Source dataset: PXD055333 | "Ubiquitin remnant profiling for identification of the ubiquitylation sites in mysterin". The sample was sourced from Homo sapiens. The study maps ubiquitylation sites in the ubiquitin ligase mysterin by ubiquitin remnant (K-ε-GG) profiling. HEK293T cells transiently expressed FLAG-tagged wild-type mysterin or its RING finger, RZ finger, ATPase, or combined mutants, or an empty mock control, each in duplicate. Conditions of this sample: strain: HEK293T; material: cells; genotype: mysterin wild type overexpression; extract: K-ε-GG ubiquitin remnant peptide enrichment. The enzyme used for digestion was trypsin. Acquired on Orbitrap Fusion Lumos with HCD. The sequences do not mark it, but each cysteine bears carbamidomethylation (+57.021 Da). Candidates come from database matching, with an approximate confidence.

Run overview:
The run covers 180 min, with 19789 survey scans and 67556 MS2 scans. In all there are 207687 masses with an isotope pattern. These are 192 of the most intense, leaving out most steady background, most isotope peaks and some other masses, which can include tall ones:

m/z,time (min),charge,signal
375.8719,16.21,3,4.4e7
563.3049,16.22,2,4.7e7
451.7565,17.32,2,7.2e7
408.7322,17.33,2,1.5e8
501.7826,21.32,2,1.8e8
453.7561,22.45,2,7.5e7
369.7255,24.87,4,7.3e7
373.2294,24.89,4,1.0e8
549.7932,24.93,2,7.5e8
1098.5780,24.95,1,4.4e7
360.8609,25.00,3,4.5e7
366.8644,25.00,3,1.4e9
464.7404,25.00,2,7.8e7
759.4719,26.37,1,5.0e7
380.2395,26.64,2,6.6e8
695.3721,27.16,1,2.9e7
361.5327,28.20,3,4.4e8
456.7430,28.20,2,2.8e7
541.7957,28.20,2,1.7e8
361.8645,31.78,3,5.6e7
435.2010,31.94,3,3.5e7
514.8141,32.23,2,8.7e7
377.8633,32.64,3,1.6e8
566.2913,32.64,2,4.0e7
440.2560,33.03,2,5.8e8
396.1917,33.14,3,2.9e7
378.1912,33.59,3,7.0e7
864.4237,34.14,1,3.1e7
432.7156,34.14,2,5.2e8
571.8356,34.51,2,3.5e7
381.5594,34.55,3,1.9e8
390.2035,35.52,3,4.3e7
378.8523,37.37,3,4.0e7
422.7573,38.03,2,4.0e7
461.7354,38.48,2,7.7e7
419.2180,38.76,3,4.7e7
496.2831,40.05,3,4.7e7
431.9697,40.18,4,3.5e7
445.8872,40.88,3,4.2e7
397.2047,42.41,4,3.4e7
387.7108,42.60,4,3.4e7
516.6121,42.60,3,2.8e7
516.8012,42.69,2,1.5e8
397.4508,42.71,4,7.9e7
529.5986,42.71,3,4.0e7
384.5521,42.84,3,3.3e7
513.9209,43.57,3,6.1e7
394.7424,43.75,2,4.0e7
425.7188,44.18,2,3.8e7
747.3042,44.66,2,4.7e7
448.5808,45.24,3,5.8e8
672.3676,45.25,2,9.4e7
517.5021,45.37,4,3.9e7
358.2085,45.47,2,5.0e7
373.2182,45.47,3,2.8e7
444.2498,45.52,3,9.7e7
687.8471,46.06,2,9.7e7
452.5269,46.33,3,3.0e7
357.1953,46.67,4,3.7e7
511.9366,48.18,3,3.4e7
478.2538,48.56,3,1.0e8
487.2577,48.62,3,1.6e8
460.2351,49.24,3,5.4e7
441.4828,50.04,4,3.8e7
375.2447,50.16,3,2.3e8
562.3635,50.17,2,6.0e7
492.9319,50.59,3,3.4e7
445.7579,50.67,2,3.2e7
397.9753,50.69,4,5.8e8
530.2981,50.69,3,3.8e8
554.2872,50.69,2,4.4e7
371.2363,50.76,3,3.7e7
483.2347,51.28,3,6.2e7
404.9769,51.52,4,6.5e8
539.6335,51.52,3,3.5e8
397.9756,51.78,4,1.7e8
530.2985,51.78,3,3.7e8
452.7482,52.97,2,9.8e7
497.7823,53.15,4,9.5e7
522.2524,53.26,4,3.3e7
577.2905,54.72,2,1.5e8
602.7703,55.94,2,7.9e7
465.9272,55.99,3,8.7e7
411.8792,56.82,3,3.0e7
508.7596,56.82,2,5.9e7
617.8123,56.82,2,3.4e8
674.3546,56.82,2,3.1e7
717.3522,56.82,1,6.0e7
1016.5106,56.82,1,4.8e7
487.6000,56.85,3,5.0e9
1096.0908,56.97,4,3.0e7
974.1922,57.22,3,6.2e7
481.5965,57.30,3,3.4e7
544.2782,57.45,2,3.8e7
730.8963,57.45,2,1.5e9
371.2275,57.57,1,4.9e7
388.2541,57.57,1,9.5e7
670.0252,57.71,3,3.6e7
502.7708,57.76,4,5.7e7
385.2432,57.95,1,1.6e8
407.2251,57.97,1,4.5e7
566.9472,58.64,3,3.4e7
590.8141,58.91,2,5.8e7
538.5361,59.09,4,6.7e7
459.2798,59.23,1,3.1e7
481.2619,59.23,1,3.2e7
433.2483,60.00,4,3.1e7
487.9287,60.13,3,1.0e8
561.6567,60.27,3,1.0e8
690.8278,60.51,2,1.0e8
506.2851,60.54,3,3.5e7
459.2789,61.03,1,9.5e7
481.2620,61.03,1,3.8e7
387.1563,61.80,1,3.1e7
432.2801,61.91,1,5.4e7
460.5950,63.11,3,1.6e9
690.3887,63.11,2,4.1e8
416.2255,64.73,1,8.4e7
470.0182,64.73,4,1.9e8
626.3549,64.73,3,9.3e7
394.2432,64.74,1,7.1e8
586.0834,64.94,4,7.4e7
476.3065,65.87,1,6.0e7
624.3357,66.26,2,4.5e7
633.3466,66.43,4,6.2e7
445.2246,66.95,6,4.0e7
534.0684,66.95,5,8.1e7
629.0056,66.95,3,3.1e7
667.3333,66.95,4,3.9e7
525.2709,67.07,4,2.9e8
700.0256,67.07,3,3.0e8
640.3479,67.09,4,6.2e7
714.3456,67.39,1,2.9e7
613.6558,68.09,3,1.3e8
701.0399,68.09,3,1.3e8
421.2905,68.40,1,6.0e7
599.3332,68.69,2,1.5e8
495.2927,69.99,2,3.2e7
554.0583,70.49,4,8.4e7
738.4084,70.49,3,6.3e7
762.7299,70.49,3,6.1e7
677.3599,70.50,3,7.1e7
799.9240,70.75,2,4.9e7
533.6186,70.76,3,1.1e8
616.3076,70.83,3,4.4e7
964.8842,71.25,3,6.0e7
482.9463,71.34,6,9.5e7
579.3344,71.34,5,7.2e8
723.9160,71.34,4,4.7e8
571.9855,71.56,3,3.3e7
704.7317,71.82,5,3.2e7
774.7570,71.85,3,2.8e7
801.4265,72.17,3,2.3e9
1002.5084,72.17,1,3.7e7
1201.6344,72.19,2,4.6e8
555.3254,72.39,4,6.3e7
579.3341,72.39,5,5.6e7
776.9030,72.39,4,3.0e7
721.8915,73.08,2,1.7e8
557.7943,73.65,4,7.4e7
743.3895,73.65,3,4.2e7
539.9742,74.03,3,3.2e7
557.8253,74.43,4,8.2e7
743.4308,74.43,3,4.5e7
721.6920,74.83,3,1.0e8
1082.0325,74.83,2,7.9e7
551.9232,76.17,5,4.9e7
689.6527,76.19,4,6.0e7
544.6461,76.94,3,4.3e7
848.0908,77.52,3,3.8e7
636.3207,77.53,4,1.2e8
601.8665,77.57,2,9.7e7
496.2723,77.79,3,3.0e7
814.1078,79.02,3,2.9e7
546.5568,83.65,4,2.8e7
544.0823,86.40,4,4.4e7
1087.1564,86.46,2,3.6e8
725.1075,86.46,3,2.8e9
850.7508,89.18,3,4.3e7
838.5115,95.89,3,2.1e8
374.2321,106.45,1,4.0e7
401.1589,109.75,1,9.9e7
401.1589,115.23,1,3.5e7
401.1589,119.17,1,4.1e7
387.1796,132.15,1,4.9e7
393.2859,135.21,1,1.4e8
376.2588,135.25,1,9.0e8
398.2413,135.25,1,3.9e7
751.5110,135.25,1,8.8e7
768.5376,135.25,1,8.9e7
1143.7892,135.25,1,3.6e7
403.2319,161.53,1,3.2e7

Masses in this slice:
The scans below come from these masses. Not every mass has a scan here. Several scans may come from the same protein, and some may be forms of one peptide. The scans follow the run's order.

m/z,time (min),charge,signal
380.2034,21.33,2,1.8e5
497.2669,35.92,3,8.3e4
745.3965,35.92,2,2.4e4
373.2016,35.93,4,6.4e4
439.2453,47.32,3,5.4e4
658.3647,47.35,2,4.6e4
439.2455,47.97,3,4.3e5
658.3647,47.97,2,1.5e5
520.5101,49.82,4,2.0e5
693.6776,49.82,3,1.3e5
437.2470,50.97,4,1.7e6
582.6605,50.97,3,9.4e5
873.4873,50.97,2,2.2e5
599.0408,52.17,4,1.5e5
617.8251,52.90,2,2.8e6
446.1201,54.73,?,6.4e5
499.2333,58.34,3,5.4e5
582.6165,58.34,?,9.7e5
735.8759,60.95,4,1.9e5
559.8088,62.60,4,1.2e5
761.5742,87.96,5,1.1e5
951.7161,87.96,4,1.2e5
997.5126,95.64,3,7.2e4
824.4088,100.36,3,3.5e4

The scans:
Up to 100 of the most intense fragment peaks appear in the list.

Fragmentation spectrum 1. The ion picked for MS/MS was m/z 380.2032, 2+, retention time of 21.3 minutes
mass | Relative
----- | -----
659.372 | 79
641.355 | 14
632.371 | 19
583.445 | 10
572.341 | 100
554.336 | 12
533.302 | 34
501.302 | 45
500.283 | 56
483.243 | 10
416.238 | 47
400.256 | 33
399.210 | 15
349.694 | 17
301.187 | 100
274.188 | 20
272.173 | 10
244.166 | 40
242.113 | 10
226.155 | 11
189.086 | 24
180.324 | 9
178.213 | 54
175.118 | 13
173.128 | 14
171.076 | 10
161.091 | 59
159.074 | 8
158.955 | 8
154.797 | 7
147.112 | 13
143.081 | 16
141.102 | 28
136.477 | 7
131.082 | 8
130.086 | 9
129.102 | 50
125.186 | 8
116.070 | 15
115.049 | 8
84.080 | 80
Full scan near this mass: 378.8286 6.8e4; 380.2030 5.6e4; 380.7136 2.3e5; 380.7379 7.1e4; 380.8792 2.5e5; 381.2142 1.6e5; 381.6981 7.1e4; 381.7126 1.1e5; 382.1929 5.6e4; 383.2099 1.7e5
Plausible peptides: not identified
Several fragments fit a peptide of similar m/z: TSATVGPK, 2+, precursor 380.71. Ions: y1 (147.112), b2 (189.086), y2 (244.166), y3 (301.187), y4 (400.256), y5 (501.302), y6 (572.341), y7 (659.372)

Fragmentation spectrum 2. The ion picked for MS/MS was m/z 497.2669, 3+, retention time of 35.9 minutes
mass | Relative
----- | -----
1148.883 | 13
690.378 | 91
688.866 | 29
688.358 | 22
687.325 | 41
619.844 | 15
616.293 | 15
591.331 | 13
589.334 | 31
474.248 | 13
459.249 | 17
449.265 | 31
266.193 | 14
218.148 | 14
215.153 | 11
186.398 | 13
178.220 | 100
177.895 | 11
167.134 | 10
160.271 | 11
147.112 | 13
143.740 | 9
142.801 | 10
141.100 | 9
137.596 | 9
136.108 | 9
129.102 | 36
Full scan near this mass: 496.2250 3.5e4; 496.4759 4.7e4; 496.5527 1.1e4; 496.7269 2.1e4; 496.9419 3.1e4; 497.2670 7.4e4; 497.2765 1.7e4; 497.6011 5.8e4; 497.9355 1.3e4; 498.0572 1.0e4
Plausible peptides:
1. AKETADAITK(gg)EAK (confident)
Protein: Receptor expression-enhancing protein 5 (REEP5, Q00765)
Marked peaks: y1-H2O (129.102), y1 (147.112), y2 (218.148), y4 (589.334), b6 (616.293), b7 (687.325), y5 (690.378)

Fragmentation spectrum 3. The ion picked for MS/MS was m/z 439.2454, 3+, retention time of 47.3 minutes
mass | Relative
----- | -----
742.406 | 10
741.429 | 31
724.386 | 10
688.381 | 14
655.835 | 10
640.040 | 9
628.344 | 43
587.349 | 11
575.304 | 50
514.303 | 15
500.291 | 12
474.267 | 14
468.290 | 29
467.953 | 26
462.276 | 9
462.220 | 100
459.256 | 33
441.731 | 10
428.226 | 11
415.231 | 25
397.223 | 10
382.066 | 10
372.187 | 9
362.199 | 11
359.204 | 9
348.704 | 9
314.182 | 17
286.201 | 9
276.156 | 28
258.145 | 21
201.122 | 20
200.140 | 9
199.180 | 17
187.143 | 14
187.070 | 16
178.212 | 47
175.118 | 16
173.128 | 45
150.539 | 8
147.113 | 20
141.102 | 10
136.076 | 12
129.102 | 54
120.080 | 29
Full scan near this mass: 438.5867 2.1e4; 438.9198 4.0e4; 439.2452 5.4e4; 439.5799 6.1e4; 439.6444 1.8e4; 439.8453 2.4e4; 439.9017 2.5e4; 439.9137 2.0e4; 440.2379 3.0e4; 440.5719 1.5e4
Plausible peptides:
1. K(gg)ATVNLLGEEK (confident)
Protein: Receptor expression-enhancing protein 5 (REEP5, Q00765)
Marked peaks: y1-H2O (129.102), y1 (147.113), internal TV-CO (173.128), internal GE (187.070), internal TV (201.122), y2-H2O (258.145), y2 (276.156), b2 (314.182), b3-H2O (397.223), b3 (415.231), y4 (462.220), b4 (514.303), y5 (575.304), b5 (628.344), y6 (688.381), b6 (741.429)

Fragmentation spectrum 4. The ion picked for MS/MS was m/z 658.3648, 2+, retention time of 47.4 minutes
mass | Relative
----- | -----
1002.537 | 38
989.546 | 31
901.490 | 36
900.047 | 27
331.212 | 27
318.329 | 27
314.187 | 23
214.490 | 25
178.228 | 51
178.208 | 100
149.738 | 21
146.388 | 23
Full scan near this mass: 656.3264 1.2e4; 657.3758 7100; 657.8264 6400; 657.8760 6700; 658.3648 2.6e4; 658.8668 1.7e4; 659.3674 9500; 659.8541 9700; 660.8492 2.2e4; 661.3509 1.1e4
Plausible peptides:
1. K(gg)ATVNLLGEEK (possible)
Protein: Receptor expression-enhancing protein 5 (REEP5, Q00765), if the peptide is right
Marked peaks: b2 (314.187), y8 (901.490), y9 (1002.537)

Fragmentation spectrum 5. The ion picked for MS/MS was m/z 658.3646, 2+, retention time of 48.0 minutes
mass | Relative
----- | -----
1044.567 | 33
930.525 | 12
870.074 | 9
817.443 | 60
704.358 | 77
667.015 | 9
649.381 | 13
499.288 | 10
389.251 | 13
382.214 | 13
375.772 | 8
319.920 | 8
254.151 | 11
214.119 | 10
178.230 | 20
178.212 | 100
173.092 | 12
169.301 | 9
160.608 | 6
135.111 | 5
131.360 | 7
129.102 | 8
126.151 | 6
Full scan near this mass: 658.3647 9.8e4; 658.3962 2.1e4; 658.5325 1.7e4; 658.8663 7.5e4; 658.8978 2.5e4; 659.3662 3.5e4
Plausible peptides:
1. ATVNLLGEEK(gg)K (confident)
Protein: Receptor expression-enhancing protein 5 (REEP5, Q00765)
Marked peaks: y1-H2O (129.102), b2 (173.092), internal VN (214.119), b3-H2O (254.151), y2 (389.251), b5 (499.288), y5 (704.358), y6 (817.443), y7 (930.525), y8 (1044.567)

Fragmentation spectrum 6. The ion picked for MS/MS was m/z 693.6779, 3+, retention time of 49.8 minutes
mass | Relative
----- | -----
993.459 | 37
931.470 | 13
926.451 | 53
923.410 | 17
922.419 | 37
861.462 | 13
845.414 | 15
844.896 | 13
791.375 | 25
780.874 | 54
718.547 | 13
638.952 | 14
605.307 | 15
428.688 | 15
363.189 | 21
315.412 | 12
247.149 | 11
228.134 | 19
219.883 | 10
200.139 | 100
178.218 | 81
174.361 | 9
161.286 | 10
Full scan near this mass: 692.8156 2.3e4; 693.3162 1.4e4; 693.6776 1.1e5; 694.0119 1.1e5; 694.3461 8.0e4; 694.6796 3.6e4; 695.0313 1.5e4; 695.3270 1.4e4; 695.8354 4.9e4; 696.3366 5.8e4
Plausible peptides:
1. NIYKPNNK(gg)AMADELSEK (probable)
Protein: Caveolin-1 (CAV1, Q03135)
Marked peaks: a2 (200.139), b2 (228.134), y3 (363.189), y5 (605.307), y13²⁺ (780.874), y7 (791.375), y8 (922.419), y15²⁺ (926.451), y9 (993.459)

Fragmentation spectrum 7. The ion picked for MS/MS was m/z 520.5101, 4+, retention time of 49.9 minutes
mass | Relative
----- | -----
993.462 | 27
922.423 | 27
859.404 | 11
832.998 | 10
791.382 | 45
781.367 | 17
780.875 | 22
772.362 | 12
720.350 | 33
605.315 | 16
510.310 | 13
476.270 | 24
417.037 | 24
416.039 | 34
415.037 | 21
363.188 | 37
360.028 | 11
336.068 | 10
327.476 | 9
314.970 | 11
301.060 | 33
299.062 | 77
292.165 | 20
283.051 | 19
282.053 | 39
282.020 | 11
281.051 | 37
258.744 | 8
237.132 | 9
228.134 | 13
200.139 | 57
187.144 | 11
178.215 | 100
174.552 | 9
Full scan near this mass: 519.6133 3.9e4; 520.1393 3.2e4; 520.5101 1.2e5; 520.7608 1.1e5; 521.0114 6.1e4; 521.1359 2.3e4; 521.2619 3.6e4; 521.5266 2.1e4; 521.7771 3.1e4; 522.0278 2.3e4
The same neutral mass as scan 6, at another charge and at about the same time. The peaks in common include scan 6's b2, y3, y5, y7, y8, y9 and y13²⁺.
Plausible peptides:
1. NIYKPNNK(gg)AMADELSEK (likely)
2. NIYK(gg)PNNKAMADELSEK (unlikely)
Protein: Caveolin-1 (CAV1, Q03135)
Marked peaks (first sequence): a2 (200.139), b2 (228.134), y3 (363.188), y4 (476.270), y5 (605.315), y6 (720.350), y13-NH3²⁺ (772.362), y13²⁺ (780.875), y7 (791.382), y8 (922.423), y9 (993.462)

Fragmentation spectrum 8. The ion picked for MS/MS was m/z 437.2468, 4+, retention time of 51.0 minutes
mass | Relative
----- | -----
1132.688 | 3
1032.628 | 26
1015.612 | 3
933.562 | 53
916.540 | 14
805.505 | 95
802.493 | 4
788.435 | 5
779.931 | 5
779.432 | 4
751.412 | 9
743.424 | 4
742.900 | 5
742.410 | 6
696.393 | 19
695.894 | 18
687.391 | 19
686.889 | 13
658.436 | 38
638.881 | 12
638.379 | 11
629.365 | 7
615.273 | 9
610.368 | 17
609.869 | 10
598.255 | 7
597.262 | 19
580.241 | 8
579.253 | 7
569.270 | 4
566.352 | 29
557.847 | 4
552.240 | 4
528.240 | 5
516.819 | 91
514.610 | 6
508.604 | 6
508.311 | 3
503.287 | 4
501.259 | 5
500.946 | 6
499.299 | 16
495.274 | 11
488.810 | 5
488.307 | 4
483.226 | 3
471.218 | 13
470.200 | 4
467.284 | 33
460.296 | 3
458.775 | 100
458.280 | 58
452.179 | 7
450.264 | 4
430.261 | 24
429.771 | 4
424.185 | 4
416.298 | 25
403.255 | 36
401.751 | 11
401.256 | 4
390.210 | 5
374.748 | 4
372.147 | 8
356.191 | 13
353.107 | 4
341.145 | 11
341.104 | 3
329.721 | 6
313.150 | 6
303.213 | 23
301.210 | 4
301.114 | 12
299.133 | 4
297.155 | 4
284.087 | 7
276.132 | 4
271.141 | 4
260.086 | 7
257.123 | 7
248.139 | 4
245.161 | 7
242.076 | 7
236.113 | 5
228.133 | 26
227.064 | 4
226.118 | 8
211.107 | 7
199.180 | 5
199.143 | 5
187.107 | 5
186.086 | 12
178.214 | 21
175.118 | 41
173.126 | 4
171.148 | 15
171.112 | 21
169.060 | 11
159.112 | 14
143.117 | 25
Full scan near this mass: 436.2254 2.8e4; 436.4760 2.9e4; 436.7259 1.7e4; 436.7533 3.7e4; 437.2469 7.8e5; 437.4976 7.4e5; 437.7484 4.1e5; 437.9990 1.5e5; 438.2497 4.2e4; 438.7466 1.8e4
Plausible peptides:
1. VAGQDGSVVQFK(gg)IKR (confident)
Protein: Small ubiquitin-related modifier 2 (SUMO2, P61956) (or a close relative)
Marked peaks: a2 (143.117), internal SV-CO (159.112), b2 (171.112), internal VV-CO (171.148), y1 (175.118), internal GQ (186.086), internal SV (187.107), internal VV (199.143), b3 (228.133), internal DGS-H2O (242.076), internal QF-CO (248.139), internal AGQ (257.123), internal DGS (260.086), internal QF (276.132), internal GQD (301.114), y2 (303.213), y4²⁺ (329.721), b4 (356.191), internal FK(gg) (390.210), y5²⁺ (403.255), y3 (416.298), y6-NH3²⁺ (458.775), y6²⁺ (467.284), b5 (471.218), y7-NH3²⁺ (508.311), y7²⁺ (516.819), b6 (528.240), y8²⁺ (566.352), b7-H2O (597.262), y9²⁺ (609.869), b7 (615.273), y10²⁺ (638.379), y10²⁺ iso1 (638.881), y4 (658.436), y11-H2O²⁺ (686.889), y11-H2O²⁺ iso1 (687.391), y11²⁺ (695.894), y11²⁺ iso1 (696.393), y12-NH3²⁺ (751.412), y13-H2O²⁺ (779.432), y13-H2O²⁺ iso1 (779.931), y13²⁺ (788.435), y5 (805.505), y6-NH3 (916.540), y6 (933.562), y7-NH3 (1015.612), y7 (1032.628)

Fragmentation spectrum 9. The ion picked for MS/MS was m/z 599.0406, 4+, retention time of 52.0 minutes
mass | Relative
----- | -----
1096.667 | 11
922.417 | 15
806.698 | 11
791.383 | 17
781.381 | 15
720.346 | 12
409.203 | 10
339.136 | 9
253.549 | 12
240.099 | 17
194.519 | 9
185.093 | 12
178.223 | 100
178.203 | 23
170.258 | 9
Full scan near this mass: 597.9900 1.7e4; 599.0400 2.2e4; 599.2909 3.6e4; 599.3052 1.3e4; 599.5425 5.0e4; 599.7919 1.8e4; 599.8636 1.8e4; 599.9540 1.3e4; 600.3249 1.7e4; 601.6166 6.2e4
Plausible peptides:
1. EQGNIYKPNNK(gg)AMADELSEK (unlikely)
2. EQGNIYK(gg)PNNKAMADELSEK (unlikely)
Protein: Caveolin-1 (CAV1, Q03135), if the peptide is right
Marked peaks (first sequence): b2-H2O (240.099), y6 (720.346), y7 (791.383), y8 (922.417)

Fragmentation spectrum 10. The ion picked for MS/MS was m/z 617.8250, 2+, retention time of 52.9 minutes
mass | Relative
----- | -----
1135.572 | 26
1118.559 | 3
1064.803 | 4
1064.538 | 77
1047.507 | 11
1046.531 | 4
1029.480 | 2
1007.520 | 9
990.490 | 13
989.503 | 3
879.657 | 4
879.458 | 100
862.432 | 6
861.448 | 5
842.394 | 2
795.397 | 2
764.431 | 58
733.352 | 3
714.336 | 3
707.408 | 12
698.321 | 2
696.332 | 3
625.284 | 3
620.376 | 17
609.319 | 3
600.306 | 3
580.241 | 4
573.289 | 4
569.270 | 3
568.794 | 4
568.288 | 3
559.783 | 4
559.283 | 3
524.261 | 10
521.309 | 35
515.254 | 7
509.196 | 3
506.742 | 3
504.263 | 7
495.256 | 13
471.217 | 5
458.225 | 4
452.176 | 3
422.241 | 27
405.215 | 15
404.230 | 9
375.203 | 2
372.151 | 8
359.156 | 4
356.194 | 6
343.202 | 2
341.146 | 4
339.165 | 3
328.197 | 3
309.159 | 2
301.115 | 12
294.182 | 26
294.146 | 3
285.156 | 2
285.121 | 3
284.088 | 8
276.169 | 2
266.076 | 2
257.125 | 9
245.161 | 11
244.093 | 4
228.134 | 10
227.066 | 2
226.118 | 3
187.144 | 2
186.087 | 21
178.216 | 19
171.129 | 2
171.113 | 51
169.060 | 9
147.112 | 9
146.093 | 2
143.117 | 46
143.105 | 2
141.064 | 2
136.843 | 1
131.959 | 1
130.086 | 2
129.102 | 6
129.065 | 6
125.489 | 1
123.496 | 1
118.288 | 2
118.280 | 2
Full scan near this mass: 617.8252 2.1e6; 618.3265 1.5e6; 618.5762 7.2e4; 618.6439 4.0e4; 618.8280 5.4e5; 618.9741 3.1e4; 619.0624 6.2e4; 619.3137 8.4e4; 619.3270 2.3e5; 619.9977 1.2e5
Against scan 8, this peptide measures about 511.32 Da lighter. Shared peaks include that scan's b2, b3, b4 and b5. Moved by the same mass: that scan's y4 to 147.112 (y1 here), y5 to 294.182 (y2 here), y6 to 422.241 (y3 here), y7 to 521.309 (y4 here).
Plausible peptides:
1. VAGQDGSVVQFK (confident)
Protein: Small ubiquitin-related modifier 2 (SUMO2, P61956) (or a close relative)
Marked peaks: internal AG (129.065), y1-H2O (129.102), y1-NH3 (130.086), a2 (143.117), y1 (147.112), b2 (171.113), internal GQ (186.087), b3 (228.134), internal QD (244.093), internal AGQ (257.125), y2-H2O (276.169), y2 (294.182), internal GQD (301.115), a4 (328.197), b4-NH3 (339.165), b4 (356.194), internal DGSV (359.156), internal AGQD (372.151), internal VQF (375.203), y3-H2O (404.230), y3-NH3 (405.215), y3 (422.241), b5 (471.217), y9-H2O²⁺ (495.256), y9²⁺ (504.263), y4 (521.309), y10-NH3²⁺ (524.261), y11-H2O²⁺ (559.283), y11-NH3²⁺ (559.783), y11²⁺ (568.288), y11²⁺ iso1 (568.794), precursor-NH3²⁺ (609.319), y5 (620.376), b8-H2O (696.332), y6 (707.408), b8 (714.336), y7 (764.431), b9-H2O (795.397), y8-H2O (861.448), y8-NH3 (862.432), y8 (879.458), y9-H2O (989.503), y9-NH3 (990.490), y9 (1007.520), y10-H2O (1046.531), y10-NH3 (1047.507), y10 (1064.538), y11-NH3 (1118.559), y11 (1135.572)

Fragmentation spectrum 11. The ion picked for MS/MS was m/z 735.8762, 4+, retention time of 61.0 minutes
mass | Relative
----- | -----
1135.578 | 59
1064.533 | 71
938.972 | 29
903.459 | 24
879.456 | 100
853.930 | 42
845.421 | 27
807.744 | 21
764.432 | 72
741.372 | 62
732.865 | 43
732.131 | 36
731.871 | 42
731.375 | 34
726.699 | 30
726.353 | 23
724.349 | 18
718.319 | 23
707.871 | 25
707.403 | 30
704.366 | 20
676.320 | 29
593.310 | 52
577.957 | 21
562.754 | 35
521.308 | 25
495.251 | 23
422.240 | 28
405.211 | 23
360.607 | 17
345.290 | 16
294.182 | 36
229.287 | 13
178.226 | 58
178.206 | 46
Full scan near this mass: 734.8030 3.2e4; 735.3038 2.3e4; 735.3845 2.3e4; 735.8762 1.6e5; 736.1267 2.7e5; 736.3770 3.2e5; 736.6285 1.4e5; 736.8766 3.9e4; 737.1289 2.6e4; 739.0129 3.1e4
Against scan 10, this peptide measures about 1705.84 Da heavier. Shared peaks include scan 10's y2, y3, y4, y6, y7, y8, y10 and y11.
Plausible peptides:
1. EGVKTENNDHINLK(gg)VAGQDGSVVQFK (probable)
Protein: Small ubiquitin-related modifier 2 (SUMO2, P61956)
Marked peaks: y2 (294.182), y3-NH3 (405.211), y3 (422.240), y9-H2O²⁺ (495.251), y4 (521.308), b10²⁺ (562.754), b12²⁺ (676.320), y6 (707.403), b13-NH3²⁺ (724.349), b19³⁺ (726.353), precursor-H2O⁴⁺ (731.375), b13²⁺ (732.865), y7 (764.432), b14-NH3²⁺ (845.421), b14²⁺ (853.930), y8 (879.456), b15²⁺ (903.459), b16²⁺ (938.972), y10 (1064.533), y11 (1135.578)

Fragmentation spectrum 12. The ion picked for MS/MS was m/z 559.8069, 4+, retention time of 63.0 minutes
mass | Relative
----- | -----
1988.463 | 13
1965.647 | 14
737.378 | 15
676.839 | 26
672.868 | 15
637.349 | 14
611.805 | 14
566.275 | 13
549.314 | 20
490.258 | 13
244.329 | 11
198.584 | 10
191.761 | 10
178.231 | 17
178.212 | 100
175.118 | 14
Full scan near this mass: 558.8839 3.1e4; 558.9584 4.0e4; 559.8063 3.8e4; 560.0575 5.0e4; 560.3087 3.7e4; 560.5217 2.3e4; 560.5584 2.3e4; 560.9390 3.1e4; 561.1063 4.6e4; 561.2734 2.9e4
Plausible peptides:
1. HLAGLGLTEAIDKNK(gg)ADLSR (possible)
2. HLAGLGLTEAIDK(gg)NKADLSR (unlikely)
Protein: Serpin H1 (SERPINH1, P50454)
Marked peaks (first sequence): y1 (175.118), y4 (490.258), b6 (549.314), y10²⁺ (637.349), y11²⁺ (672.868), y12²⁺ (737.378)

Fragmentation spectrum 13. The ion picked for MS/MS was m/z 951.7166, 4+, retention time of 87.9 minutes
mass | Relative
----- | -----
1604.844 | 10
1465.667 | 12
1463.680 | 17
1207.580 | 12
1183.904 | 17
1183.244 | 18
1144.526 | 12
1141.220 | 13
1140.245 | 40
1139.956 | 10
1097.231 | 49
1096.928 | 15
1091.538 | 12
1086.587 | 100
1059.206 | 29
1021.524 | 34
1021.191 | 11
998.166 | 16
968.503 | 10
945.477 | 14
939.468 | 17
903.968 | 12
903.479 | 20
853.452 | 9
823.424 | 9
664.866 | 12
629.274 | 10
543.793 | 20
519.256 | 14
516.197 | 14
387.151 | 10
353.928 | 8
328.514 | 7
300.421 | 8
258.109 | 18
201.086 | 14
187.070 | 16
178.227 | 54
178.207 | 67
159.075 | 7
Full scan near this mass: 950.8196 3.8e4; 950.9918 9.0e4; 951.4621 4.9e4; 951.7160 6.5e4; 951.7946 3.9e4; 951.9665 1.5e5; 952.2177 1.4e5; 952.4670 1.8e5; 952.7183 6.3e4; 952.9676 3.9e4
Plausible peptides:
1. DAAEELNASSRPQTWDEVTVEFK(gg)PGLFHGVGFR (probable)
Protein: G-protein coupled receptor-associated sorting protein 2 (GPRASP2, Q96D09)
Marked peaks: a2 (159.075), b2 (187.070), b3 (258.109), b4 (387.151), b5 (516.197), internal EFK(gg) (519.256), y10²⁺ (543.793), b6 (629.274), y11²⁺ (664.866), y23³⁺ (939.468), y24³⁺ (968.503), y26³⁺ (1021.191), y26³⁺ iso1 (1021.524), y27³⁺ (1059.206), y10 (1086.587), b11 (1144.526), y13 (1604.844)

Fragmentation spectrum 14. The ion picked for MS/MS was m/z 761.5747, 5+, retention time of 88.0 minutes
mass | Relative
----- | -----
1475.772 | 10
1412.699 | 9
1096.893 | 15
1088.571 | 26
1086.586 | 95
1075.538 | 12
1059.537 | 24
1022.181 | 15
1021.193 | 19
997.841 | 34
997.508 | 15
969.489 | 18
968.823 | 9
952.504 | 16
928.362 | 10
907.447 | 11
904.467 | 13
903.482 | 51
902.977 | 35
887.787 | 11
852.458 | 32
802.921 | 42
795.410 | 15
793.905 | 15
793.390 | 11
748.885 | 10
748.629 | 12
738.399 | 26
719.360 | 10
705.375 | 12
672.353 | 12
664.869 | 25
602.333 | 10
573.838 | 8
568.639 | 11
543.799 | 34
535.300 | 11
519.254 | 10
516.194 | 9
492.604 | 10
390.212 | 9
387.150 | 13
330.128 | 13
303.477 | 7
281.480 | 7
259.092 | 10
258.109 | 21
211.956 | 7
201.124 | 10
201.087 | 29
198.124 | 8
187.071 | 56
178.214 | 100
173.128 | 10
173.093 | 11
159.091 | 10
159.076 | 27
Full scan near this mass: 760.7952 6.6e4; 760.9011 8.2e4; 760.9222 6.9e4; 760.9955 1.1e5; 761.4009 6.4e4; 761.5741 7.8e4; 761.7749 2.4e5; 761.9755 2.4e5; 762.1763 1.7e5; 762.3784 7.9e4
Same neutral mass as scan 13, in a different charge state and at about the same time. Shared peaks include scan 13's b2, b3, b4, b5, y10, y10²⁺, y11²⁺ and y26³⁺.
Plausible peptides:
1. DAAEELNASSRPQTWDEVTVEFK(gg)PGLFHGVGFR (probable)
Protein: G-protein coupled receptor-associated sorting protein 2 (GPRASP2, Q96D09)
Marked peaks: a2 (159.076), immonium W (159.091), internal AE-CO (173.093), internal VT-CO (173.128), b2 (187.071), internal AE (201.087), internal VT (201.124), b3 (258.109), internal EE (259.092), internal AEE (330.128), b4 (387.150), internal FK(gg) (390.212), y12³⁺ (492.604), b5 (516.194), internal EFK(gg) (519.254), y5 (535.300), y10²⁺ (543.799), y14³⁺ (568.639), y15³⁺ (602.333), y11²⁺ (664.869), y6 (672.353), y12²⁺ (738.399), y13-H2O²⁺ (793.905), y13²⁺ (802.921), y14²⁺ (852.458), y15²⁺ (902.977), y15²⁺ iso1 (903.482), y16²⁺ (952.504), y25³⁺ (997.508), y25³⁺ iso1 (997.841), y26³⁺ (1021.193), y10 (1086.586), y28³⁺ (1096.893), y12 (1475.772)

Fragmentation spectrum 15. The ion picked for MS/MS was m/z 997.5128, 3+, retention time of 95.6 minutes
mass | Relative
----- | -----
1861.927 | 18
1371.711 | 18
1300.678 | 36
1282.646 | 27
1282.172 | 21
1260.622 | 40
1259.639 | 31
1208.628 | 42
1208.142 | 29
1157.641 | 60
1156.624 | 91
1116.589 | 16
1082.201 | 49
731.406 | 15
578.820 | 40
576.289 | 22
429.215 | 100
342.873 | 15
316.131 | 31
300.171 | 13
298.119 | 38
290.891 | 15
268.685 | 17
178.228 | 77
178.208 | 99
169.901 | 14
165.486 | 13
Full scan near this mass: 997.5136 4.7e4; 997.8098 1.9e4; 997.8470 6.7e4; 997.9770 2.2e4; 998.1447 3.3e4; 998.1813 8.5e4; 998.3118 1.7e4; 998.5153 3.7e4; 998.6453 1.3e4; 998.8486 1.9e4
Plausible peptides:
1. (ac)-SWLFPLTK(gg)SASSSAAGSPGGLTSLQQQK (probable)
Protein: Vacuolar protein sorting-associated protein 37A (VPS37A, Q8NEZ2)
Marked peaks: b2-H2O (298.119), internal WL (300.171), b2 (316.131), b3 (429.215), b4 (576.289), y11²⁺ (578.820), y6 (731.406), y11 (1156.624), y24²⁺ (1208.142), y13 (1300.678), y14 (1371.711), y20 (1861.927)

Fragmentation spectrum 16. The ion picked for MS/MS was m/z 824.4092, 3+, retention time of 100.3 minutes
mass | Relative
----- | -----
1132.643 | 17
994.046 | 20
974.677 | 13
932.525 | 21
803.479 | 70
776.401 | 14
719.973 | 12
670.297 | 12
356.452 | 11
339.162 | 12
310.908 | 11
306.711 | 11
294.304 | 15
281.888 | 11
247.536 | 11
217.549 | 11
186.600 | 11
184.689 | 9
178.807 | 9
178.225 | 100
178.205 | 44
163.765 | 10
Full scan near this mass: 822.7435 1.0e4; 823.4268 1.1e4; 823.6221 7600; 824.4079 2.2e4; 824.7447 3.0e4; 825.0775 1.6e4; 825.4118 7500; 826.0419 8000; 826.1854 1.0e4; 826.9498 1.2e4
Plausible peptides:
1. SGK(gg)M(ox)SLIDDDFSLEPLISAFR (possible)
Protein: G-protein coupled receptor-associated sorting protein 2 (GPRASP2, Q96D09), if the peptide is right
Marked peaks: b11²⁺ (670.297), y7 (803.479), y8 (932.525), y10 (1132.643)

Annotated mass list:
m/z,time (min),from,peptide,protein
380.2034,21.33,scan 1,unassigned,-
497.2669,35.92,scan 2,AKETADAITK(gg)EAK,REEP5
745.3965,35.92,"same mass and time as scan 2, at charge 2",AKETADAITK(gg)EAK,REEP5
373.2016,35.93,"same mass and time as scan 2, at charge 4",AKETADAITK(gg)EAK,REEP5
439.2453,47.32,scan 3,K(gg)ATVNLLGEEK,REEP5
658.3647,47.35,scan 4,K(gg)ATVNLLGEEK (uncertain),"REEP5, if the peptide is right"
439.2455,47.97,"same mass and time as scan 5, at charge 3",ATVNLLGEEK(gg)K,REEP5
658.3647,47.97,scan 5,ATVNLLGEEK(gg)K,REEP5
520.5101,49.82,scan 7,NIYKPNNK(gg)AMADELSEK (site uncertain),CAV1
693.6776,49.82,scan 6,NIYKPNNK(gg)AMADELSEK,CAV1
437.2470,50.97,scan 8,VAGQDGSVVQFK(gg)IKR,SUMO2 (or a close relative)
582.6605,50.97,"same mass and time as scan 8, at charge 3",VAGQDGSVVQFK(gg)IKR,SUMO2 (or a close relative)
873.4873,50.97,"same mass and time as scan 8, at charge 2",VAGQDGSVVQFK(gg)IKR,SUMO2 (or a close relative)
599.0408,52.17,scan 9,EQGNIYKPNNK(gg)AMADELSEK (only a guess),"CAV1, if the peptide is right"
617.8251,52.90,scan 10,VAGQDGSVVQFK,SUMO2 (or a close relative)
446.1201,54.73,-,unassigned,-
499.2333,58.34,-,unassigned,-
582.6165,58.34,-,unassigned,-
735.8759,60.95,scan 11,EGVKTENNDHINLK(gg)VAGQDGSVVQFK,SUMO2
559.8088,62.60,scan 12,HLAGLGLTEAIDKNK(gg)ADLSR (site uncertain),SERPINH1
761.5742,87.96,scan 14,DAAEELNASSRPQTWDEVTVEFK(gg)PGLFHGVGFR,GPRASP2
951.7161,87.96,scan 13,DAAEELNASSRPQTWDEVTVEFK(gg)PGLFHGVGFR,GPRASP2
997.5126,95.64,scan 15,(ac)-SWLFPLTK(gg)SASSSAAGSPGGLTSLQQQK,VPS37A
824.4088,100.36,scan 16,SGK(gg)M(ox)SLIDDDFSLEPLISAFR (uncertain),"GPRASP2, if the peptide is right"

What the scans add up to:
- Scans 2, 3 and 5: 3 peptides of Receptor expression-enhancing protein 5 (REEP5, Q00765). These scans cover residues 163-187 of its 189 residues. Scan 4 may belong here too.
- Scans 8, 10 and 11: 3 peptides of Small ubiquitin-related modifier 2 (SUMO2, P61956). These scans cover residues 8-36 of its 95 residues. 2 of the peptides could also come from a close relative.